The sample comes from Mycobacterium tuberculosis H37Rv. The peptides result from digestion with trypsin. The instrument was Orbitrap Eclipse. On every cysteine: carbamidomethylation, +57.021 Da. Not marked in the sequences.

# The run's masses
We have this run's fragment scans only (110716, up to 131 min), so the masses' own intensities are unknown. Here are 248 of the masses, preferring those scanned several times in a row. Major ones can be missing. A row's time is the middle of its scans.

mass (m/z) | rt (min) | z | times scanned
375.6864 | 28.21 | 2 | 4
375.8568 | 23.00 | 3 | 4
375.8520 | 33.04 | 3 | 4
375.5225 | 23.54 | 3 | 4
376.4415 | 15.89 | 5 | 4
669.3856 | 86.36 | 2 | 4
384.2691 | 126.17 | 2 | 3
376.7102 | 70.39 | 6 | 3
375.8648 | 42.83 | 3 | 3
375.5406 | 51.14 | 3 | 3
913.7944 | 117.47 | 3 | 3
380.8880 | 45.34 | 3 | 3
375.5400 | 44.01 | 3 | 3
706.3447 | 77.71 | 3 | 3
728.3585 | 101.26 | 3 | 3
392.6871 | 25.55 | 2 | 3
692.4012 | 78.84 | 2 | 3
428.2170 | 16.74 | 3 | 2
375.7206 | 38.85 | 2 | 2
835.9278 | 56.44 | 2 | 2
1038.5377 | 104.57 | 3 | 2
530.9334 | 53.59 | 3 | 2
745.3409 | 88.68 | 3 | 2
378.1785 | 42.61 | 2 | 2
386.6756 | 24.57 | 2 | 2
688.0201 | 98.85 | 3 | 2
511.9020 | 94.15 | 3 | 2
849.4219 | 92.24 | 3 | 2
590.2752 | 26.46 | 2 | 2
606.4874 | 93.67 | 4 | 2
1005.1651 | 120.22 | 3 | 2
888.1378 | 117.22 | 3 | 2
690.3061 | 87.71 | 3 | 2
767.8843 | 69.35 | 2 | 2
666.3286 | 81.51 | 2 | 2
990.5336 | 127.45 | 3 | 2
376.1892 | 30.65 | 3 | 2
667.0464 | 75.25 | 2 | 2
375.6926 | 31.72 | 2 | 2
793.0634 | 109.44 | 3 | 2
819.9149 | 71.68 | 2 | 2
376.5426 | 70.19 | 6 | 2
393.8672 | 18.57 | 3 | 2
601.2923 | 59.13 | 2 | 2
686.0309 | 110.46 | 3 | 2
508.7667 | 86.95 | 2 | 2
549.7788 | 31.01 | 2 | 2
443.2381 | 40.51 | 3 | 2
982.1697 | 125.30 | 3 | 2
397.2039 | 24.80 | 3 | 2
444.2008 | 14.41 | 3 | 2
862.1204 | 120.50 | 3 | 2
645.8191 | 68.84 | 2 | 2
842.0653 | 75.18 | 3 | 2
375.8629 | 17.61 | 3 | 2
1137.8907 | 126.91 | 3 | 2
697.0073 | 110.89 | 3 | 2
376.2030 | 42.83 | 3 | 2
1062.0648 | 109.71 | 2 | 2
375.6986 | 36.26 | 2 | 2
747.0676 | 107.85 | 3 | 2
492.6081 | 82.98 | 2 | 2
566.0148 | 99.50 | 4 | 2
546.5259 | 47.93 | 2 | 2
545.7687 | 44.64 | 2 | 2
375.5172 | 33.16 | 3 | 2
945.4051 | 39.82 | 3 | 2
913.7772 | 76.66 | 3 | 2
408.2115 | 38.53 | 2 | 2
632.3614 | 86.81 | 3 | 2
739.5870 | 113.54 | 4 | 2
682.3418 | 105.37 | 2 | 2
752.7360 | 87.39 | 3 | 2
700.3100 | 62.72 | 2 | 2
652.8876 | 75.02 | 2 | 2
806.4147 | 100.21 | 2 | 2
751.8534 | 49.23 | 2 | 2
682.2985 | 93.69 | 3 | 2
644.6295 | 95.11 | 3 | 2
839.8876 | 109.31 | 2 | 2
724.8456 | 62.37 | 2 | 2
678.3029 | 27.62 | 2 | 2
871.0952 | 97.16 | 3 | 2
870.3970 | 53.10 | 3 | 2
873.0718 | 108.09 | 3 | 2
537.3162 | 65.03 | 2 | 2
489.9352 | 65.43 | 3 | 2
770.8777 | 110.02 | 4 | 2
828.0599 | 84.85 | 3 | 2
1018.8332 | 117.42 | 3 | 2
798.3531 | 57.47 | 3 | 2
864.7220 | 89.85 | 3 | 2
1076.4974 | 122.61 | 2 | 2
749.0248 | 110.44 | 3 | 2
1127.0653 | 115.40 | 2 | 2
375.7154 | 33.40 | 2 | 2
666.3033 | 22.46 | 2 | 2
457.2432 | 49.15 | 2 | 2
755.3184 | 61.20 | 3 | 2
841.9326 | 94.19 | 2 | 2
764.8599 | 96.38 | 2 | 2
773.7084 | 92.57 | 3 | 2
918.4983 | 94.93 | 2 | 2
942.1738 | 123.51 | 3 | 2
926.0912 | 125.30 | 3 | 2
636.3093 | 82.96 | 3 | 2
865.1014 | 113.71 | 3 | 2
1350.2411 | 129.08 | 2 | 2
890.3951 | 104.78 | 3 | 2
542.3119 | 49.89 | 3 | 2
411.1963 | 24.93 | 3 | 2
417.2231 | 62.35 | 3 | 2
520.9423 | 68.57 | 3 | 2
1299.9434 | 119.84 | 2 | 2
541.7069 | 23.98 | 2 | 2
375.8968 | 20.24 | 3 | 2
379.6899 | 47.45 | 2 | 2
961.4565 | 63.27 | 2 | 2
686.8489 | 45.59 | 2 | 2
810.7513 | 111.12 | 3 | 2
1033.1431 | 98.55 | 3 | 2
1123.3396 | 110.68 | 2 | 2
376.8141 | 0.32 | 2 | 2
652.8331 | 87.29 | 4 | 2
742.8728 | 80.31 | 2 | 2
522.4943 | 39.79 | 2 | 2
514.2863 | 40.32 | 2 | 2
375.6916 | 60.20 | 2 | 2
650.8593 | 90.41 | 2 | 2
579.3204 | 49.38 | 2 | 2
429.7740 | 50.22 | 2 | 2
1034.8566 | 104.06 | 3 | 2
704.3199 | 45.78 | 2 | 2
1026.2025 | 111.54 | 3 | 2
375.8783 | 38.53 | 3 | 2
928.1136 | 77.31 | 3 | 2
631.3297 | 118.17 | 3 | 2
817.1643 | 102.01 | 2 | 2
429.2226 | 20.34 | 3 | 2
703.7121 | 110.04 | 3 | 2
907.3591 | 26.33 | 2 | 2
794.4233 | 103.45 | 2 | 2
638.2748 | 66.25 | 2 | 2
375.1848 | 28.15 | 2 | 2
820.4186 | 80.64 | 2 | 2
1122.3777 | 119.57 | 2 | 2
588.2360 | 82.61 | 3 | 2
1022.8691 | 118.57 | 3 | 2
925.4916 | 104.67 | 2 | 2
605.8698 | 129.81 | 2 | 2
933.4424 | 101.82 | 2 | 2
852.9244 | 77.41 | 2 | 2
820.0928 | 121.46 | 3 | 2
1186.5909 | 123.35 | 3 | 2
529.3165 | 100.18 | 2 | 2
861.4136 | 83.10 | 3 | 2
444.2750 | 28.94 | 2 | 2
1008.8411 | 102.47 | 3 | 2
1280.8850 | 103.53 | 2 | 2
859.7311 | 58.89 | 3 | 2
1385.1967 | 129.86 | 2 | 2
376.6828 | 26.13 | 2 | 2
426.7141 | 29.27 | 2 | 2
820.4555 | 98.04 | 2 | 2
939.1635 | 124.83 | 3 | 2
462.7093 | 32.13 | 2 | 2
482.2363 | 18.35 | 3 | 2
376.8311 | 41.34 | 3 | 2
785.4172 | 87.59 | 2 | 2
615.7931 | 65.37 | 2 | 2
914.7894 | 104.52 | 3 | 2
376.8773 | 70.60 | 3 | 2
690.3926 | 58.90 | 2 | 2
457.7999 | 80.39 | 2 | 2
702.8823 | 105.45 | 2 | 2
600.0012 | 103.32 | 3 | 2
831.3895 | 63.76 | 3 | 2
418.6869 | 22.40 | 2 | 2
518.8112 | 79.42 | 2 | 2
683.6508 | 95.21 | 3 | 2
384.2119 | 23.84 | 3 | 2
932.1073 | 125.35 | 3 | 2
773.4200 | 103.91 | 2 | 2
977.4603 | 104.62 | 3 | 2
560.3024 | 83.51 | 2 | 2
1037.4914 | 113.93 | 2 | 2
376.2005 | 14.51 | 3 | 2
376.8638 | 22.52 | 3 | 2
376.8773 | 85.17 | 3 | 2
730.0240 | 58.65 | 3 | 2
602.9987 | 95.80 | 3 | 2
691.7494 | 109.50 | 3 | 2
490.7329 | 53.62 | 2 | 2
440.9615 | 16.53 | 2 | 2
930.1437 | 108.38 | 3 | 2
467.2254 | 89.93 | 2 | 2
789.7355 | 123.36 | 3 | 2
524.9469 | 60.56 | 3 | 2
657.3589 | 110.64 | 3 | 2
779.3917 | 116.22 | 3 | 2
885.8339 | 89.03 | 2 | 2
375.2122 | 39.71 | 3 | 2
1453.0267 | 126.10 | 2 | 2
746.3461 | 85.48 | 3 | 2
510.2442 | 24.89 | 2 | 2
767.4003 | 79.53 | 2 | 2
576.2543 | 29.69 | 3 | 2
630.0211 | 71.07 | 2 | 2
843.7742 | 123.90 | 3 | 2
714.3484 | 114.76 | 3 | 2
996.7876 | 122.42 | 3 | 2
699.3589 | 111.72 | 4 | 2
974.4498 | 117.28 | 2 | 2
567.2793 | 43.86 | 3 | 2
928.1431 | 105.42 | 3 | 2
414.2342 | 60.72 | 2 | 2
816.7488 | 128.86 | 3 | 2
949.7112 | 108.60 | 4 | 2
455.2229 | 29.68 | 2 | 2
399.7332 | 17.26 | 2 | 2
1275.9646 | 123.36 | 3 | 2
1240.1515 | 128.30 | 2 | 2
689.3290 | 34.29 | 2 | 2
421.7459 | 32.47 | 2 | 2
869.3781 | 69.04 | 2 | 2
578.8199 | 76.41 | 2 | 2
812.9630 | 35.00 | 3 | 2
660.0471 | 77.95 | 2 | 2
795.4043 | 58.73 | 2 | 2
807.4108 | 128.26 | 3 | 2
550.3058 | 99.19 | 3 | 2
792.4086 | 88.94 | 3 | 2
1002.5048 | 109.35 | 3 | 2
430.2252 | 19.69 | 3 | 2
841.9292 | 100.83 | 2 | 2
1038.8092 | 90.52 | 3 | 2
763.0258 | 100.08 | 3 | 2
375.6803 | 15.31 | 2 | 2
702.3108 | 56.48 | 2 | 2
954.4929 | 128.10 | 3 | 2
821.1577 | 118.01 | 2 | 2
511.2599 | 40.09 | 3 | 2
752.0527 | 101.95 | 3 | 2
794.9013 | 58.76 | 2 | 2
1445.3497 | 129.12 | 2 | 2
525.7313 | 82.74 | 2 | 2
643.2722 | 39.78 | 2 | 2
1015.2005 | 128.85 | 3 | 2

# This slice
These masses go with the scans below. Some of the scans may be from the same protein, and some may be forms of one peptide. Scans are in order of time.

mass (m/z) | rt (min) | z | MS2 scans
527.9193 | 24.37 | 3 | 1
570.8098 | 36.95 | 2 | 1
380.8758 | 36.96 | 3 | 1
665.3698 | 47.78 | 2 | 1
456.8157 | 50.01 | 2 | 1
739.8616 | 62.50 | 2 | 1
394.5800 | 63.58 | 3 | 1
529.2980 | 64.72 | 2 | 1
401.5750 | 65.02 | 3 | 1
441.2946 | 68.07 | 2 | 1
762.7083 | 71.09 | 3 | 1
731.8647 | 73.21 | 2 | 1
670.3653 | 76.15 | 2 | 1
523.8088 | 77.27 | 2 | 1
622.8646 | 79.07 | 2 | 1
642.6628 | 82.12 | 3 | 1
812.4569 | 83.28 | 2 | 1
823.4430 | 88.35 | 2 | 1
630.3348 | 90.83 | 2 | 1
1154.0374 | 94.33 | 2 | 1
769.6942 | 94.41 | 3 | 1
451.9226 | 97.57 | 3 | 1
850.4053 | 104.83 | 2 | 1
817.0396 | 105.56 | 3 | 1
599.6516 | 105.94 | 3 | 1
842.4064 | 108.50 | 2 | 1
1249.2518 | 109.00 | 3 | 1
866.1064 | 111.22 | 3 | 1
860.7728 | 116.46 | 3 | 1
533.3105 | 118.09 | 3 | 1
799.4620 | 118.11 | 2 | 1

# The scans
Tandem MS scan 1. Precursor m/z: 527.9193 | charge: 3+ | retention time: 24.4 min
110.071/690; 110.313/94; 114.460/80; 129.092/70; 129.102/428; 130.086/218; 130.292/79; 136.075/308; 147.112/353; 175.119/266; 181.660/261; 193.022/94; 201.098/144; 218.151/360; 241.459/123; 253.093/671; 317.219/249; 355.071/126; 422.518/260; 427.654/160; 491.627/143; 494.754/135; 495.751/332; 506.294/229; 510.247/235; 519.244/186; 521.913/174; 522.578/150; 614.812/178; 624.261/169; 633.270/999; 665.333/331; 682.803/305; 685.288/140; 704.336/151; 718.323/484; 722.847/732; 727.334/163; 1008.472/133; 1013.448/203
Interpretation: HDTGYGHRPEDVAK - fairly confident, 90%
Peak annotations: b11^2 (633.270) | y13^2 (722.847) | imm H (110.071) | b2 (253.093) | b13^2 (718.323) | y1-H2O (129.102) | y2 (218.151) | y1 (147.112) | y12^2 (665.333) | imm Y (136.075) | b12^2 (682.803) | y3 (317.219) | y1-NH3 (130.086) | y11^2 (614.812) | prec-H2O^3 (521.913) | b11-H2O^2 (624.261)

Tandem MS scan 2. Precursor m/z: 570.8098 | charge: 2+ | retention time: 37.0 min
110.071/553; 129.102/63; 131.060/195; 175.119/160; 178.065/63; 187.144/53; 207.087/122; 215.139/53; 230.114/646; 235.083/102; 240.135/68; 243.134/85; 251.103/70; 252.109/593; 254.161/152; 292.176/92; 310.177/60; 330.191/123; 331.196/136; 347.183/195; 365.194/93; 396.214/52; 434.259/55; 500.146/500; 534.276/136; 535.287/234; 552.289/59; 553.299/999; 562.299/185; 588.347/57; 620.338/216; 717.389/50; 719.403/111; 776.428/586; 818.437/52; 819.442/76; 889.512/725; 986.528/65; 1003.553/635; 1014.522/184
Interpretation: HNLGVSSATVR - confident, 99%
Peak annotations: y9 (889.512) | y10 (1003.553) | b2 (252.109) | y8 (776.428) | imm H (110.071) | y6 (620.338) | b3-H2O (347.183) | prec-NH3^2 (562.299) | y1 (175.119) | y7 (719.403) | b2-NH3 (235.083) | b3 (365.194) | y10-NH3 (986.528)

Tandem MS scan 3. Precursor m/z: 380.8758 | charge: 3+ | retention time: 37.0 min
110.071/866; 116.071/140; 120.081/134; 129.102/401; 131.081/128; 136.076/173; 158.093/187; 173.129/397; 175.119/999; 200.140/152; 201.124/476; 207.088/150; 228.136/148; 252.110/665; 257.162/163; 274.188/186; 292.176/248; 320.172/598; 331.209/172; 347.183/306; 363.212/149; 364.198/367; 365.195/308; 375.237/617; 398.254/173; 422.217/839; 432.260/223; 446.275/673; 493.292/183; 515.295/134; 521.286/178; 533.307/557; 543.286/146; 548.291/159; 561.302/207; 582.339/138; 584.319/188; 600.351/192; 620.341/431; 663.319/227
Same neutral mass as scan 2, in a different charge state and at about the same time. Recurring here: that scan's b2, b3, y1 and y6.
Interpretation: HNLGVSSATVR - confident, 99%
Peak annotations: y1 (175.119) | imm H (110.071) | b4 (422.217) | y4 (446.275) | b2 (252.110) | y3 (375.237) | y5 (533.307) | int TV (201.124) | y6 (620.341) | int TV-CO (173.129) | b3 (365.195) | b3-H2O (347.183) | y1-NH3 (158.093) | y2 (274.188) | a5 (493.292) | b5 (521.286) | y2-NH3 (257.162) | int NL-CO (200.140) | int NL (228.136) | y5-H2O (515.295)

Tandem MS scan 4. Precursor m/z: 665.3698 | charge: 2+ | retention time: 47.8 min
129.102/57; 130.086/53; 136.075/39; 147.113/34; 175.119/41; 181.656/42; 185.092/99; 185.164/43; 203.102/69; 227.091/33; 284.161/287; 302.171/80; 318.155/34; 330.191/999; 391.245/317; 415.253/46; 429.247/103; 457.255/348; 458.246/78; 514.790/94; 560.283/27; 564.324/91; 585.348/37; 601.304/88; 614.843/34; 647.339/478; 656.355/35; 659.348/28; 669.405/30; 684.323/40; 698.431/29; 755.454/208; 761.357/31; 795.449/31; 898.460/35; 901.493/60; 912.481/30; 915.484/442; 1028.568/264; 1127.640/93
Interpretation: TTVICGLRPGQK - confident, 99%
Peak annotations: y8 (915.484) | b3-H2O (284.161) | y9 (1028.568) | y7 (755.454) | y4 (429.247) | b2-H2O (185.092) | y9^2 (514.790) | y10 (1127.640) | y10^2 (564.324) | b3 (302.171) | y8^2 (458.246) | b2 (203.102) | b8 (901.493) | y1-H2O (129.102) | y1-NH3 (130.086) | b4 (415.253) | y5 (585.348) | y8-NH3 (898.460) | y1 (147.113) | y11^2 (614.843) | y6 (698.431)

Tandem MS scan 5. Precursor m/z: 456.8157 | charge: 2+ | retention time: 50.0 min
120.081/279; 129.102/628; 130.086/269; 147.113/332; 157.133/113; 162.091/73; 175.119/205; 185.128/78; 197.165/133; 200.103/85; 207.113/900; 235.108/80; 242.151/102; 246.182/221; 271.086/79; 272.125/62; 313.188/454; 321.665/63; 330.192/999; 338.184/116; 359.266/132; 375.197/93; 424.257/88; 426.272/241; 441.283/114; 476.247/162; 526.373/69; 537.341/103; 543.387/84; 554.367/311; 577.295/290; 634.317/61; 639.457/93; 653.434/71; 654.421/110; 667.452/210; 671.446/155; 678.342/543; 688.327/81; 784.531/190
Interpretation: KLQAIIVK - confident, 99%
Peak annotations: y1-H2O (129.102) | int LQA (313.188) | y1 (147.113) | b5 (554.367) | y1-NH3 (130.086) | int LQAI (426.272) | y2 (246.182) | b6 (667.452) | y7 (784.531) | y6 (671.446) | y3 (359.266) | b4 (441.283) | y6-NH3 (654.421) | b5-NH3 (537.341) | a6 (639.457) | b4-NH3 (424.257) | y5 (543.387) | a5 (526.373)

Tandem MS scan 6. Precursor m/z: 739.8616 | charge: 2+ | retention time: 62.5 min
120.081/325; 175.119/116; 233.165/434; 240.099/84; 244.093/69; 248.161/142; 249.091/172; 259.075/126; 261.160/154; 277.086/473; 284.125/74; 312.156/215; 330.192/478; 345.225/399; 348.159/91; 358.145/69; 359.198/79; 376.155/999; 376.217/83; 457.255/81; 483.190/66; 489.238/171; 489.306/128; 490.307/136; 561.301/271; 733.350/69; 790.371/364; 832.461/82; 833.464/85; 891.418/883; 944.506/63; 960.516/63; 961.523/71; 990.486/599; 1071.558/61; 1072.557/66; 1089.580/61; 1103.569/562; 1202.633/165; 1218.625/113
Interpretation: M[Oxidation]EVLVTGGDTDLGR - confident, 99%
Peak annotations: b3 (376.155) | y9 (891.418) | y10 (990.486) | y11 (1103.569) | b2 (277.086) | y3 (345.225) | y8 (790.371) | y5 (561.301) | b3-CH4SO (312.156) | a2 (249.091) | b4 (489.238) | y12 (1202.633) | b2-H2O (259.075) | y1 (175.119) | a3 (348.159) | y7 (733.350) | b3-H2O (358.145)

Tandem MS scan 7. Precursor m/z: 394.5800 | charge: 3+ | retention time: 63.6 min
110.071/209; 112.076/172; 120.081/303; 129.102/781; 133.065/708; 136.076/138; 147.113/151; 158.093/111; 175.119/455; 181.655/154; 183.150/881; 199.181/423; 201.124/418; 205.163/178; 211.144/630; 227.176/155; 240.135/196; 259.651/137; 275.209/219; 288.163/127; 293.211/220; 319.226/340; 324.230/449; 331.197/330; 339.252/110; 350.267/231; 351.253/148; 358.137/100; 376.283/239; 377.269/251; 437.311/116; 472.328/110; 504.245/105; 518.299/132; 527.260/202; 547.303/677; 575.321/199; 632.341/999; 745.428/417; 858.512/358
Interpretation: IPILIGGGGEKK - confident, 99%
Peak annotations: y7 (632.341) | a2 (183.150) | y1-H2O (129.102) | b2 (211.144) | b3 (324.230) | y8 (745.428) | y9 (858.512) | y2 (275.209) | y6 (575.321) | y1 (147.113) | y5^2 (259.651) | y5 (518.299) | y6^2 (288.163) | b4 (437.311)

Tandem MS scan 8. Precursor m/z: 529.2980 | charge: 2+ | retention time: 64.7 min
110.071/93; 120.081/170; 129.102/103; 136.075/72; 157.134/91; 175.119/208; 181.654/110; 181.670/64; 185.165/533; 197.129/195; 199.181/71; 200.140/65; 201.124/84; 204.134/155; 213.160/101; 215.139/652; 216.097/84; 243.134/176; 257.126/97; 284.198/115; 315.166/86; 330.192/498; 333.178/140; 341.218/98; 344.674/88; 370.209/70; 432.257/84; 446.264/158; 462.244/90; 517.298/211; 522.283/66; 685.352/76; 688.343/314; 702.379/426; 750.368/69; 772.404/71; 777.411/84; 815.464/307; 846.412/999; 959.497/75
Interpretation: EILGQALEGK - confident, 99%
Peak annotations: a2 (215.139) | y7 (702.379) | y8 (815.464) | y5 (517.298) | b2 (243.134) | y4 (446.264) | y2 (204.134) | y3 (333.178) | int ILG (284.198) | y1-H2O (129.102) | int GQA (257.126) | y3-H2O (315.166) | y7-NH3 (685.352) | int LGQA (370.209)

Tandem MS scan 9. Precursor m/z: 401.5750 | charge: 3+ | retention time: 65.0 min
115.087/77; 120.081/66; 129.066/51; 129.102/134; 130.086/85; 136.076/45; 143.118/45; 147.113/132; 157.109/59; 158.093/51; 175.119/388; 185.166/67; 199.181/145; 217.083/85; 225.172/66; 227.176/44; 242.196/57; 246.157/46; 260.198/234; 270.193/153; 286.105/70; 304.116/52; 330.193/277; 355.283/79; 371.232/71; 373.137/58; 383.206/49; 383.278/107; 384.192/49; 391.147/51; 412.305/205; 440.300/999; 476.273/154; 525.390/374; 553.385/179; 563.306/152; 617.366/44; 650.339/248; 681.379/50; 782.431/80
Interpretation: RLLGLSSSELK - confident, 99%
Peak annotations: b4 (440.300) | a5 (525.390) | y6 (650.339) | y2 (260.198) | a4 (412.305) | b5 (553.385) | y4 (476.273) | b2 (270.193) | y5 (563.306) | int LL-CO (199.181) | y1-H2O (129.102) | y1 (147.113) | b3 (383.278) | y1-NH3 (130.086) | int SE (217.083) | a3 (355.283) | y3-H2O (371.232) | int SSE-H2O (286.105) | a2 (242.196) | int SSE (304.116) | int SSSE (391.147) | int LL (227.176)

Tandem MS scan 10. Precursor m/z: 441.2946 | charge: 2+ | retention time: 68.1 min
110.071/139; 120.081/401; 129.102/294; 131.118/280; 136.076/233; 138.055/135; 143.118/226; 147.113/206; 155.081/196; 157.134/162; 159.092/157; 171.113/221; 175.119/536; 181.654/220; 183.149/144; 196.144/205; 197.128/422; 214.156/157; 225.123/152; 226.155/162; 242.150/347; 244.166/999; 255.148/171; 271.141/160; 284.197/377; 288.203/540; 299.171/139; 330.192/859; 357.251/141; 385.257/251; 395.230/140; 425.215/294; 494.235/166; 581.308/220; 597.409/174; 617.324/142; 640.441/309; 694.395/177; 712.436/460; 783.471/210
Interpretation: LAGIAVLPK - fairly confident, 95%
Peak annotations: y2 (244.166) | int IAV (284.197) | b3 (242.150) | y6 (640.441) | y1-H2O (129.102) | y1 (147.113) | a2 (157.134) | y2-H2O (226.155) | a3 (214.156) | y3 (357.251)
Probable second peptide in the scan: VADLVPIR/2 at m/z 441.77, with b2 (171.113) | y1 (175.119) | y2 (288.203) | y3 (385.257) | y5 (597.409) | y6 (712.436) | y7 (783.471)

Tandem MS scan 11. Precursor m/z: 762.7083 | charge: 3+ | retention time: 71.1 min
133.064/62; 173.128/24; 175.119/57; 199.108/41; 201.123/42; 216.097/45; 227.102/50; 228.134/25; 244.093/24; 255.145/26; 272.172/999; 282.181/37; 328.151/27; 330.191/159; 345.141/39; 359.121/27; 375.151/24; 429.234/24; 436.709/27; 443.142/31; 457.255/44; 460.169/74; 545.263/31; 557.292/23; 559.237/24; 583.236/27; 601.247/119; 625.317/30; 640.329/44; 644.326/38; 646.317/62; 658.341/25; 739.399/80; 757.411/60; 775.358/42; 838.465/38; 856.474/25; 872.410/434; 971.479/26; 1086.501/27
Interpretation: VTVQSELVTNEDVPETSADPR - confident, 98%
Peak annotations: y2 (272.172) | y8 (872.410) | int PETSAD (601.247) | b7-H2O (739.399) | int TNED (460.169) | y6 (646.317) | b7 (757.411) | y1 (175.119) | int PE (227.102) | int QS (216.097) | b2 (201.123) | y7 (775.358) | int PE-CO (199.108) | int QSE (345.141) | b6 (644.326) | b8-H2O (838.465) | b3-H2O (282.181) | y5 (545.263) | y10 (1086.501) | int NED (359.121) | int PET (328.151) | y8^2 (436.709) | y9 (971.479) | y2-NH3 (255.145) | int VQ (228.134) | b8 (856.474) | a2 (173.128) | int SELV (429.234) | int NE (244.093) | int TSAD (375.151)

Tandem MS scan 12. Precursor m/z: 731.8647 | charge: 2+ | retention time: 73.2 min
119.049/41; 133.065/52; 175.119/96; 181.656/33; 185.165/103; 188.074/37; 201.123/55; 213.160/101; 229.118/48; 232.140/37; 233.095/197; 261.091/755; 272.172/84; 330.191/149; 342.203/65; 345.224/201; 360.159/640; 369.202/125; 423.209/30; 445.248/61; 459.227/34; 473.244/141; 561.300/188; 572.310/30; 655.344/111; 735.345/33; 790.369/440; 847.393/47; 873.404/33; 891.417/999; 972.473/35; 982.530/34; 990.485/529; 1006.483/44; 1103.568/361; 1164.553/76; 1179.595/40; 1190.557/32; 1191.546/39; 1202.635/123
Relative to scan 6, the neutral mass is about 15.99 Da lighter. Shared peaks include scan 6's y1, y3, y5, y8, y9, y10, y11 and y12. Moved by the same mass: scan 6's b2 to 261.091, b3 to 360.159, b4 to 473.244.
Interpretation: MEVLVTGGDTDLGR - confident, 99%
Peak annotations: y9 (891.417) | b2 (261.091) | b3 (360.159) | y10 (990.485) | y8 (790.369) | y11 (1103.568) | y3 (345.224) | a2 (233.095) | y5 (561.300) | b4 (473.244) | y12 (1202.635) | b6-H2O (655.344) | int VL-CO (185.165) | int VL (213.160) | y1 (175.119) | int EVL (342.203) | a4 (445.248) | int VT (201.123) | int EV (229.118) | y2 (232.140) | y10-H2O (972.473) | y9-H2O (873.404) | b5 (572.310)

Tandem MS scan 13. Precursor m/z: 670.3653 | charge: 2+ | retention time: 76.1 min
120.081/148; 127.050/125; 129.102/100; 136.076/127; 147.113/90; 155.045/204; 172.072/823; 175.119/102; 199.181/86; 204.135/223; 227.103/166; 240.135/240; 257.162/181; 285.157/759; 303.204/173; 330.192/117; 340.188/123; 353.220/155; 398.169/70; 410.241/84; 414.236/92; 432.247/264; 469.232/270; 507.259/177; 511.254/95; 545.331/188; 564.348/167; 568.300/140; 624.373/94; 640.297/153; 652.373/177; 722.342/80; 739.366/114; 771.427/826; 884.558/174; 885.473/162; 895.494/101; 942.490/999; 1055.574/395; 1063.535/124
Interpretation: GNLLGNPEIEVGK - confident, 99%
Peak annotations: y9 (942.490) | y7 (771.427) | b2 (172.072) | b3 (285.157) | y10 (1055.574) | int PEIE (469.232) | y4 (432.247) | y2 (204.135) | b2-NH3 (155.045) | y5 (545.331) | a3 (257.162) | y3 (303.204) | int PE (227.103) | y8 (885.473) | int PEIEV (568.300) | int PEI (340.188) | y1-H2O (129.102) | y4-H2O (414.236) | y1 (147.113) | int GNPE (398.169)

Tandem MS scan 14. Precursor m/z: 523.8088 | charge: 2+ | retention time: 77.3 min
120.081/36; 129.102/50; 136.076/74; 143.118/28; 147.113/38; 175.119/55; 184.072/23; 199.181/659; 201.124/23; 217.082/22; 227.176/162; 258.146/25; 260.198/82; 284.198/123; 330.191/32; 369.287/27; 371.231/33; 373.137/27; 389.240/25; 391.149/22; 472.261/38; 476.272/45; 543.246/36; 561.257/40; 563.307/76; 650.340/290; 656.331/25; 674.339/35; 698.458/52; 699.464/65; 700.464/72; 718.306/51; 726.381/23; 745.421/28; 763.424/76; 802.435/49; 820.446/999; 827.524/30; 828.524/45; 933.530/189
Against scan 9, the neutral mass is about 156.10 Da lighter. The peaks in common include scan 9's y1, y2, y4, y5 and y6. Shifted by that mass: scan 9's b3 to 227.176 (b2 here), b4 to 284.198 (b3 here).
Interpretation: LLGLSSSELK - confident, 99%
Peak annotations: y8 (820.446) | a2 (199.181) | y6 (650.340) | y9 (933.530) | b2 (227.176) | b3 (284.198) | y2 (260.198) | y7 (763.424) | y5 (563.307) | y1-H2O (129.102) | y8-H2O (802.435) | y4 (476.272) | y1 (147.113) | y3-H2O (371.231) | y7-H2O (745.421) | y3 (389.240) | int GLS (258.146) | int LS (201.124) | int SSSE (391.149) | int SE (217.082)

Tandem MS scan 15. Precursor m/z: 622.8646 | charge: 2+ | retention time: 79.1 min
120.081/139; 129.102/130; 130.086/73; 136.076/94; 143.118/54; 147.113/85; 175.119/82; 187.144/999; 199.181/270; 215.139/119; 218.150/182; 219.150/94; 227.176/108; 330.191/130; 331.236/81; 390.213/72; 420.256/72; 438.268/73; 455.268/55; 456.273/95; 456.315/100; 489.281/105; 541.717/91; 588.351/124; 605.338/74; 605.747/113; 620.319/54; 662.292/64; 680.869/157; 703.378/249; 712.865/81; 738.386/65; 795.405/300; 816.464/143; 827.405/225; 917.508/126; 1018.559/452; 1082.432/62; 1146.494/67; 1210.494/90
Interpretation: IITTLDVVSAGR - confident, 99%
Peak annotations: y10 (1018.559) | a2 (199.181) | y7 (703.378) | y8 (816.464) | y9 (917.508) | y6 (588.351) | b2 (227.176) | y5 (489.281) | y1 (175.119) | y4 (390.213)

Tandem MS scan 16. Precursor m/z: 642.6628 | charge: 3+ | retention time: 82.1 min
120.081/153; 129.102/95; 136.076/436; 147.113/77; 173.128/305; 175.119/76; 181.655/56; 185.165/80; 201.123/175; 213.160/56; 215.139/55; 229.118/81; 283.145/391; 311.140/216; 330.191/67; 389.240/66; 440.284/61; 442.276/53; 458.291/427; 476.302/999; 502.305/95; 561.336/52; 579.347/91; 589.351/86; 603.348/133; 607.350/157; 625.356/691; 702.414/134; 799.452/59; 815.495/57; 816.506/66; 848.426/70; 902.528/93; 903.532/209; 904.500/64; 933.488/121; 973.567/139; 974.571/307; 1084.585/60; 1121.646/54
Interpretation: TVELAGTTGYSEQSLLEK - fairly confident, 90%
Peak annotations: imm Y (136.076) | a2 (173.128) | b2 (201.123) | y8 (933.488) | y1-H2O (129.102) | y5 (589.351) | y1 (147.113) | y3 (389.240)
Probable second peptide in the scan: YFASLVTGQVAK/2 at m/z 642.35, with b2 (311.140) | y6 (603.348) | y7 (702.414) | y8 (815.495) | y9 (902.528) | y10 (973.567)

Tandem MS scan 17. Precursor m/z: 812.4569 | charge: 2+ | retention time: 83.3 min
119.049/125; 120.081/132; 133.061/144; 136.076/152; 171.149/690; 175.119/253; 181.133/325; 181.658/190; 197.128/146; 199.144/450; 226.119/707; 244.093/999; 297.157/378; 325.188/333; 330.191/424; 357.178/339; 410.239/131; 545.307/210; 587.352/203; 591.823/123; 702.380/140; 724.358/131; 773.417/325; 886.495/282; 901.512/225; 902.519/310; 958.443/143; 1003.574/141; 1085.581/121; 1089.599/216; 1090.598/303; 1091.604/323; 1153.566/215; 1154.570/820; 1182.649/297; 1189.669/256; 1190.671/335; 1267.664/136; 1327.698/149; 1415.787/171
Interpretation: VVVGSPAQIADQIQAK - fairly confident, 90%
Peak annotations: a2 (171.149) | b2 (199.144) | int PAQ (297.157) | int DQI (357.178) | b2-H2O (181.133) | y7 (773.417) | y11 (1182.649) | y8 (886.495) | y5 (587.352) | y6 (702.380) | int PAQI (410.239) | y11^2 (591.823) | y10 (1085.581)

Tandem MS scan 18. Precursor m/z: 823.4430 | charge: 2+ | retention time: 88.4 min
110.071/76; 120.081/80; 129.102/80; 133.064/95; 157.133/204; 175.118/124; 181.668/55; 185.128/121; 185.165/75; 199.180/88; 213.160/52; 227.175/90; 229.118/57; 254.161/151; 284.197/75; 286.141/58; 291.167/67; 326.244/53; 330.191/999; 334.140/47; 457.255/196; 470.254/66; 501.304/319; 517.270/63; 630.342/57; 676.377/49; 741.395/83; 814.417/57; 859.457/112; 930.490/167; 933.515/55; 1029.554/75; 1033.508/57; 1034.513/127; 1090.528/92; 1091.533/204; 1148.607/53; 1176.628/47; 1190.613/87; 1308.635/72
Interpretation: AIVADFVATQEPIGSK - confident, 99%
Peak annotations: y5 (501.304) | a2 (157.133) | y9 (930.490) | b2 (185.128) | y8 (859.457) | imm F (120.081) | y1-H2O (129.102) | b3 (284.197) | y10 (1029.554) | y3 (291.167) | b5 (470.254) | int VAD (286.141) | y6 (630.342) | int ADF (334.140) | y11 (1176.628)

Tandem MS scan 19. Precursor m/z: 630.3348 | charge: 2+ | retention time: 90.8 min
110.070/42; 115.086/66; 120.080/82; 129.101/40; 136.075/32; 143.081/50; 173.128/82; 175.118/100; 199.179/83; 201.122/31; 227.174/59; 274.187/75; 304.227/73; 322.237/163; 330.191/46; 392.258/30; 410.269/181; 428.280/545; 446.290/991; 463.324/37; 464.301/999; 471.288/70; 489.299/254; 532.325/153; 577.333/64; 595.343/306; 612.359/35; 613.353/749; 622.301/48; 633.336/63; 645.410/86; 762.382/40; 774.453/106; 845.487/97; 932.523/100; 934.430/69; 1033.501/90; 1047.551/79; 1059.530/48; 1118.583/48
Interpretation: LLVGDEPFDVR - fairly confident, 90%
Peak annotations: y1 (175.118) | y9 (1033.501) | a2 (199.179) | imm F (120.080) | y2 (274.187) | y8 (934.430) | y5 (633.336) | b2 (227.174) | y6 (762.382)
Probable second peptide in the scan: AAADSAELPLFR/2 at m/z 630.83, with b2 (143.081) | y4 (532.325) | y5 (645.410) | y6 (774.453) | y7 (845.487) | y8 (932.523) | y9 (1047.551) | y10 (1118.583)

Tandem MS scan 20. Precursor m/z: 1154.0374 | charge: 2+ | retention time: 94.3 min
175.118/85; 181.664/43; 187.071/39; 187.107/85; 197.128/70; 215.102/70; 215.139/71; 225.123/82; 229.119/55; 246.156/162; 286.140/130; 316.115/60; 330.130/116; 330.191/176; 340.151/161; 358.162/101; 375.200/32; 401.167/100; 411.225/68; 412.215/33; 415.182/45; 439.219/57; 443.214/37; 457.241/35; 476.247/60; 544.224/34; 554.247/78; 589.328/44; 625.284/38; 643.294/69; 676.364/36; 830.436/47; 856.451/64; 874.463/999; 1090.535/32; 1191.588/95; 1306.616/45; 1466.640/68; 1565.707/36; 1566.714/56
Interpretation: ELDVDAVVCDTTDPTSLTEAR - confident, 99%
Peak annotations: y8 (874.463) | y2 (246.156) | b3-H2O (340.151) | int VDA (286.140) | int DVD (330.130) | b3 (358.162) | int DVDA (401.167) | y11 (1191.588) | y1 (175.118) | int DV-CO (187.107) | b2-H2O (225.123) | b5-H2O (554.247) | a2 (215.139) | int DV (215.102) | b6 (643.294) | y13 (1466.640) | y8-H2O (856.451) | y4 (476.247) | b4-H2O (439.219) | y14 M+1 (1566.714) | int LD (229.119) | y12 (1306.616) | int TTDP (415.182) | y5 (589.328) | int DA (187.071) | b6-H2O (625.284) | int LDVD (443.214) | y14 (1565.707) | y6 (676.364) | y3 (375.200) | y10 (1090.535)

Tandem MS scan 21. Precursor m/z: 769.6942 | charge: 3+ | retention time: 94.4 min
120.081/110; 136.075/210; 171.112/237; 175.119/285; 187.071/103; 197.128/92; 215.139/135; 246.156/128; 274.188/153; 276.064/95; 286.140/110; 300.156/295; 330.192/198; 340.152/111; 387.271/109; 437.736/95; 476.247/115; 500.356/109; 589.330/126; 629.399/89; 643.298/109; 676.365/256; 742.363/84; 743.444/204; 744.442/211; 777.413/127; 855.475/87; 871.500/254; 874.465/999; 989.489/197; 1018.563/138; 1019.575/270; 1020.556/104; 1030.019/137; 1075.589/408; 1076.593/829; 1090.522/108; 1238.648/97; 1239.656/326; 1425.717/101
Same neutral mass as scan 20, in a different charge state and at about the same time. The peaks in common include that scan's b6, y1, y2, y4, y5, y6 and y8.
Interpretation: ELDVDAVVCDTTDPTSLTEAR - confident, 99%
Peak annotations: y8 (874.465) | y1 (175.119) | y6 (676.365) | y9 (989.489) | a2 (215.139) | y2 (246.156) | y7 (777.413) | y5 (589.330) | y4 (476.247) | b3-H2O (340.152) | int VDA (286.140) | b6 (643.298) | y8^2 (437.736) | b7 (742.363)

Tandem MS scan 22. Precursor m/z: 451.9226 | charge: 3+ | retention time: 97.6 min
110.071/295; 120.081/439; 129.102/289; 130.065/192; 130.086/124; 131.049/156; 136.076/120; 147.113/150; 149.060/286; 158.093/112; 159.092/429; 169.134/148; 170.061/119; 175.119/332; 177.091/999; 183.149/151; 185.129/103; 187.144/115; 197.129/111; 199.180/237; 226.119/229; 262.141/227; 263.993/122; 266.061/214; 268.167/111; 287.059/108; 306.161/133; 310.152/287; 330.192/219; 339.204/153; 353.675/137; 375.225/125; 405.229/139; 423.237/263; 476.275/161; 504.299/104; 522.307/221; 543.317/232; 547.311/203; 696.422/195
Interpretation: ATHIVVWATLDK - confident, 99%
Peak annotations: imm W (159.092) | imm H (110.071) | y1-H2O (129.102) | b3 (310.152) | b4 (423.237) | y2 (262.141) | b5 (522.307) | y5 (547.311) | y4 (476.275) | y1 (147.113) | b4-H2O (405.229) | y3 (375.225) | y1-NH3 (130.086) | b5-H2O (504.299)

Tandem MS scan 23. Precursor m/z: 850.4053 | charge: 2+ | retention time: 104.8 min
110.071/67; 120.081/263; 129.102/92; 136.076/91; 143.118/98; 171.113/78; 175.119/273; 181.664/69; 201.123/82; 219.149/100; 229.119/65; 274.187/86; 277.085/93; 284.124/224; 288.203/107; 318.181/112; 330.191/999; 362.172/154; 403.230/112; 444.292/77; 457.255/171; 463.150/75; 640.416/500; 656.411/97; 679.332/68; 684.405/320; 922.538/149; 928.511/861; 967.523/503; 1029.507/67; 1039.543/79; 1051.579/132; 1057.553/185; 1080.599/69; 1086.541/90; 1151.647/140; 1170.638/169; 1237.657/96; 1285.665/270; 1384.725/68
Interpretation: M[Oxidation]EADWEASYLLSLR - fairly confident, 90%
Peak annotations: y1 (175.119) | b3-CH4SO (284.124) | y8 (922.538) | y9 (1051.579) | y2 (288.203) | y10 (1237.657) | b2 (277.085) | imm Y (136.076) | b4 (463.150)
Probable second peptide in the scan: RVEVSLPADLALSNGGGCDPVGVIR/3 at m/z 851.12, with y4 (444.292) | y6 (640.416) | b6 (684.405) | b9 (967.523) | b10 (1080.599) | y11 (1086.541) | b11 (1151.647)

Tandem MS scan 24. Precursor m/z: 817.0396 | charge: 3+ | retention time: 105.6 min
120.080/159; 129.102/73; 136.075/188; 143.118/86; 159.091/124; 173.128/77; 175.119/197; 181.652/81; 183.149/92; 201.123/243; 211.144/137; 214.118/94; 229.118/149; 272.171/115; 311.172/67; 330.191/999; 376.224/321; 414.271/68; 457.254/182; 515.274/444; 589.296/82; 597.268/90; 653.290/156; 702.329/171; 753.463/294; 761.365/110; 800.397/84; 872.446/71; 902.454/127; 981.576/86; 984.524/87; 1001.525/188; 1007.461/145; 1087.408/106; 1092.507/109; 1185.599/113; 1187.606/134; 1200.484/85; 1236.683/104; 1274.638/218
Interpretation: GERPTFFGDWYTTESAMAEPR selected as M+1 - fairly confident, 85%
Peak annotations: y1 (175.119) | imm Y (136.075) | imm F (120.080) | b9 (1007.461) | imm W (159.091) | y2 (272.171) | y7 (761.365) | y10 (1092.507) | b10^2 (597.268)

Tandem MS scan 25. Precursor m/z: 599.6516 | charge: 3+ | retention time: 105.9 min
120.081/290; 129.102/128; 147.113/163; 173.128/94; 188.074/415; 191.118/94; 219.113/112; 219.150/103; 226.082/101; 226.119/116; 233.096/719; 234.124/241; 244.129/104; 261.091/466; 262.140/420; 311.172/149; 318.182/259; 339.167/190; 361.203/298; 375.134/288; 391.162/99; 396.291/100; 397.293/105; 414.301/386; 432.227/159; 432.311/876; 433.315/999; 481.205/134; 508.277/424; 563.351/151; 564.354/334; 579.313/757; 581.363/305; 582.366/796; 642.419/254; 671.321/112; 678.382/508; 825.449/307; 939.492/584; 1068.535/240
Interpretation: AATVLLESLVEHTEER - tentative, 60%
Peak annotations: b3-H2O (226.119) | y5 (671.321) | b3 (244.129)

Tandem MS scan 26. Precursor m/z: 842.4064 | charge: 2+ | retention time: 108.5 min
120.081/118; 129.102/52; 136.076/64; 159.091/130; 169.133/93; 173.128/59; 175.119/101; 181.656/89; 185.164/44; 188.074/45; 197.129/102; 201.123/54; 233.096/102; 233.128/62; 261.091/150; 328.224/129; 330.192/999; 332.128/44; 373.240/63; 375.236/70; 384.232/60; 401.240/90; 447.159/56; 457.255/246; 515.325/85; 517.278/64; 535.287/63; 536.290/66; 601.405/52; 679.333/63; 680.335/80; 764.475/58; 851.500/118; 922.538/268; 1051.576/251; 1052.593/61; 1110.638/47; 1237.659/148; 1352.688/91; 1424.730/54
Against scan 23, the neutral mass is about 16.00 Da lighter. Recurring here: that scan's y1, y8, y9 and y10. Moved by the same mass: scan 23's b2 to 261.091, b4 to 447.159.
Interpretation: MEADWEASYLLSLR - confident, 99%
Peak annotations: y8 (922.538) | y9 (1051.576) | b2 (261.091) | y10 (1237.659) | imm W (159.091) | y7 (851.500) | a2 (233.096) | y1 (175.119) | y11 (1352.688) | y3 (375.236) | imm Y (136.076) | y6 (764.475) | b4 (447.159) | y5 (601.405) | b3 (332.128)

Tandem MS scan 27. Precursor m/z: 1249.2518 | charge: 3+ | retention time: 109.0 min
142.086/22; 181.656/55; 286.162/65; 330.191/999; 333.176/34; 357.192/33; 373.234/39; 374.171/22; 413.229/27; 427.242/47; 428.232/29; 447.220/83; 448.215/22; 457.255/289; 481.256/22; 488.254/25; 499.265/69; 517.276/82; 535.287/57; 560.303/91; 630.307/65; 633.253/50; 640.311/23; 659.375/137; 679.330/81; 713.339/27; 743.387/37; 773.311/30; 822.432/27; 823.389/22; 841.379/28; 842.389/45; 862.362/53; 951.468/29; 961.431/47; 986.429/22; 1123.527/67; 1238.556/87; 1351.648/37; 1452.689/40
Interpretation: VWAAMAITEPEFGSDSAAVSTTATLDGDEYVINGEK - fairly confident, 85%
Peak annotations: y6^2 (330.191) | y6 (659.375) | y5 (560.303) | y11 (1238.556) | y4 (447.220) | y10 (1123.527) | b6 (630.307) | int PEFGSD (633.253) | y13 (1452.689) | b7 (743.387) | y12 (1351.648) | y3 (333.176) | b3 (357.192) | b4 (428.232) | y8 (951.468) | y7 (822.432) | int PEF (374.171)

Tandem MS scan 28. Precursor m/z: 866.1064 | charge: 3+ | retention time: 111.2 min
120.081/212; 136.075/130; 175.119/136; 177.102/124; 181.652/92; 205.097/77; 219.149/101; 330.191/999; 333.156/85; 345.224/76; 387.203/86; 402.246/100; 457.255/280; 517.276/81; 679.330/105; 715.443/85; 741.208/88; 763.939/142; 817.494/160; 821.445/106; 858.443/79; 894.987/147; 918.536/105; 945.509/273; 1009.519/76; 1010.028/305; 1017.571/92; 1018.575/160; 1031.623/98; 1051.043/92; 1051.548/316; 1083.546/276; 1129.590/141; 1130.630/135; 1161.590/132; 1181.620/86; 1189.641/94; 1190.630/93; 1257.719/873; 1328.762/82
Interpretation: GFAGVM[Oxidation]ETFDNTRPIVAAMAVGIGR - leaning, 70% / GFAGVMETFDNTRPIVAAM[Oxidation]AVGIGR - doubtful, 15%
Peak annotations (first sequence): imm F (120.081) | y1 (175.119) | a2 (177.102) | y4 (402.246) | b4 (333.156) | b2 (205.097) | y19^2 (1009.519) | y3 (345.224)
Probable second peptide in the scan: FVSAAPEITPFALTLR/2 at m/z 866.99, with y7 (817.494) | y8 (918.536) | y9 (1031.623) | y11 (1257.719) | y12 (1328.762)

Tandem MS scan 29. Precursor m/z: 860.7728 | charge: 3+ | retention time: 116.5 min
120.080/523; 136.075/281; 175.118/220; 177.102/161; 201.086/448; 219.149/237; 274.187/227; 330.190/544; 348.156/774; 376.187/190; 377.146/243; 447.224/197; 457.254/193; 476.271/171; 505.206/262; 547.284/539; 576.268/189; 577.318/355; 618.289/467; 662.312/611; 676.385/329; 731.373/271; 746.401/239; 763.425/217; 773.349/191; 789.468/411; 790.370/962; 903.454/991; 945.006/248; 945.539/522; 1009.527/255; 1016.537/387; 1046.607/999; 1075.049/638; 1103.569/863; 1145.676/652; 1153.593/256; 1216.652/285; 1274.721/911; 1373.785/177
Interpretation: GFAGVMETFDNTRPIVAAMAVGIGR - tentative, 60%
Peak annotations: y20^2 (1075.049) | imm F (120.080) | y19^2 (1009.527) | y18^2 (945.006) | y1 (175.118) | a2 (177.102)

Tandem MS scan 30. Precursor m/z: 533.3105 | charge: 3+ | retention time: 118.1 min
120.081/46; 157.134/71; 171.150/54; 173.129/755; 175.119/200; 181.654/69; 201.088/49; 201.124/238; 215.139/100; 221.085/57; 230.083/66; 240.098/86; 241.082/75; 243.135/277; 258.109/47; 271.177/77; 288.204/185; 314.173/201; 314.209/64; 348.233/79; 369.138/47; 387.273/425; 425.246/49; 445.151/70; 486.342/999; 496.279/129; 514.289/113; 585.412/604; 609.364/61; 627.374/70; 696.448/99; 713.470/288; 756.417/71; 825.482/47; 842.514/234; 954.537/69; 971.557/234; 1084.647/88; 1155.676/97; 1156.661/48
Interpretation: SILEALEEQVVVLR - confident, 99%
Peak annotations: y4 (486.342) | a2 (173.129) | y5 (585.412) | y3 (387.273) | y6 (713.470) | int LE (243.135) | b2 (201.124) | y7 (842.514) | y8 (971.557) | int LEA (314.173) | y1 (175.119) | y2 (288.204) | b5-H2O (496.279) | b5 (514.289) | int LE-CO (215.139) | y6-NH3 (696.448) | y10 (1155.676) | y9 (1084.647) | int EQ-H2O (240.098) | y2-NH3 (271.177) | b7 (756.417) | b6 (627.374) | y8-NH3 (954.537) | b3 (314.209) | b6-H2O (609.364) | int EA (201.088) | b4-H2O (425.246) | y7-NH3 (825.482) | int EQ (258.109)

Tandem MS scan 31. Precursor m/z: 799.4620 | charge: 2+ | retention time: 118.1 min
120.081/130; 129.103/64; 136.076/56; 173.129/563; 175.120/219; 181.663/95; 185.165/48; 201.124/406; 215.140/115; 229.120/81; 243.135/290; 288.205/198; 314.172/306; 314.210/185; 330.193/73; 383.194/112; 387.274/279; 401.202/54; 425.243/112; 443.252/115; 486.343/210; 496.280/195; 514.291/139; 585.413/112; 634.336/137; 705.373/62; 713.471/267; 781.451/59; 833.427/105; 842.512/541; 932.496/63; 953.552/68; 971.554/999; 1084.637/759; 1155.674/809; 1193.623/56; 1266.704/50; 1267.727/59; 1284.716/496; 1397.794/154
The same neutral mass as scan 30, in a different charge state and at about the same time. Shared peaks include scan 30's y3, y4, y5, y6, y7, y8, y9 and y10.
Interpretation: SILEALEEQVVVLR - confident, 99%
Peak annotations: y8 (971.554) | y10 (1155.674) | y9 (1084.637) | a2 (173.129) | y7 (842.512) | y11 (1284.716) | b2 (201.124) | int LEA (314.172) | int LE (243.135) | y3 (387.274) | y6 (713.471) | y1 (175.120) | y4 (486.343) | y2 (288.205) | b5-H2O (496.280) | b3 (314.210) | y12 (1397.794) | b5 (514.291) | b4 (443.252) | int LE-CO (215.140) | b4-H2O (425.243) | y5 (585.413) | y8-H2O (953.552) | y11-H2O (1266.704)

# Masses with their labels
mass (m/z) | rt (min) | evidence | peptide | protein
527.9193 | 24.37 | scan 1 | HDTGYGHRPEDVAK | Conserved protein (O53728)
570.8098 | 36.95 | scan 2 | HNLGVSSATVR | hrcA
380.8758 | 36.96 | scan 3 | HNLGVSSATVR | hrcA
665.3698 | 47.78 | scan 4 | TTVICGLRPGQK | Rv3401
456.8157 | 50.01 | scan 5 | KLQAIIVK | fadE23
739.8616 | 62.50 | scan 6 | M[Oxidation]EVLVTGGDTDLGR | Oxidoreductase (A0A655I1I2)
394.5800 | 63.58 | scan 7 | IPILIGGGGEKK | Oxidoreductase (A0A655I1I2)
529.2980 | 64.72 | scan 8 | EILGQALEGK | hrcA
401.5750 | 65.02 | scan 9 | RLLGLSSSELK | fadE23
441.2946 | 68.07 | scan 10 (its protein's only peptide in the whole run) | LAGIAVLPK | Possible conserved membrane or exported protein (I6X5W6) (rests on one peptide)
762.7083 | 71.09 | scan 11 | VTVQSELVTNEDVPETSADPR | Rv3401
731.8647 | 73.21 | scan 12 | MEVLVTGGDTDLGR | Oxidoreductase (A0A655I1I2)
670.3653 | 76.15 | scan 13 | GNLLGNPEIEVGK | fadE23
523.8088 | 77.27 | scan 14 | LLGLSSSELK | fadE23
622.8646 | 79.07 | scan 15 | IITTLDVVSAGR | Oxidoreductase (A0A655I1I2)
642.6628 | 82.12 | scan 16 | TVELAGTTGYSEQSLLEK | fadE23
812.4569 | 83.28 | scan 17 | VVVGSPAQIADQIQAK | Oxidoreductase (A0A655I1I2)
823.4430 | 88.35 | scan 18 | AIVADFVATQEPIGSK | hrcA
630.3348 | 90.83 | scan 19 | LLVGDEPFDVR | Rv3401
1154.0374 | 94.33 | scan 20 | ELDVDAVVCDTTDPTSLTEAR | Oxidoreductase (A0A655I1I2)
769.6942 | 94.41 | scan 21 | ELDVDAVVCDTTDPTSLTEAR | Oxidoreductase (A0A655I1I2)
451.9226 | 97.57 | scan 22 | ATHIVVWATLDK | fadE23
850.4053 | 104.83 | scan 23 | M[Oxidation]EADWEASYLLSLR | fadE23
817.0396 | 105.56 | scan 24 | GERPTFFGDWYTTESAMAEPR selected as M+1 | Oxidoreductase (A0A655I1I2)
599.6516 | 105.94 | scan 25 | AATVLLESLVEHTEER (uncertain) | hrcA, if the peptide is right
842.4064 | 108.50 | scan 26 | MEADWEASYLLSLR | fadE23
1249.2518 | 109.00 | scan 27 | VWAAMAITEPEFGSDSAAVSTTATLDGDEYVINGEK | fadE23
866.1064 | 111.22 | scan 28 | GFAGVM[Oxidation]ETFDNTRPIVAAMAVGIGR (site uncertain) | fadE23
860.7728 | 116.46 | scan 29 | GFAGVMETFDNTRPIVAAMAVGIGR (uncertain) | fadE23, if the peptide is right
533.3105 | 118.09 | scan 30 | SILEALEEQVVVLR | hrcA
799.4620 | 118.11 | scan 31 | SILEALEEQVVVLR | hrcA

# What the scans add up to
- Scans 2, 3, 8, 18, 30 and 31: 4 peptides of Heat-inducible transcription repressor HrcA (hrcA, P9WMK3). These scans cover residues 14-29, 35-45, 180-189 and 255-268 of its 343 residues. Scan 25 may belong here too.
- Scans 4, 11 and 19: 3 peptides of Uncharacterized glycosyl hydrolase Rv3401 (Rv3401, P9WN13). These scans cover residues 93-103, 166-186 and 247-258 of its 786 residues.
- Scans 5, 9, 13, 14, 16, 22, 23, 26, 27 and 28: 9 peptides of Probable acyl-CoA dehydrogenase FadE23 (fadE23, P95186). These scans cover residues 10-17, 127-162, 171-182, 230-267, 303-316, 349-366 and 391-401 of its 401 residues. Scan 29 may belong here too.
- Scans 6, 7, 12, 15, 17, 20, 21 and 24: 6 peptides of Oxidoreductase (rutA_3, A0A655I1I2). These scans cover residues 1-14, 43-63, 329-340, 384-404, 409-420 and 489-504 of its 540 residues.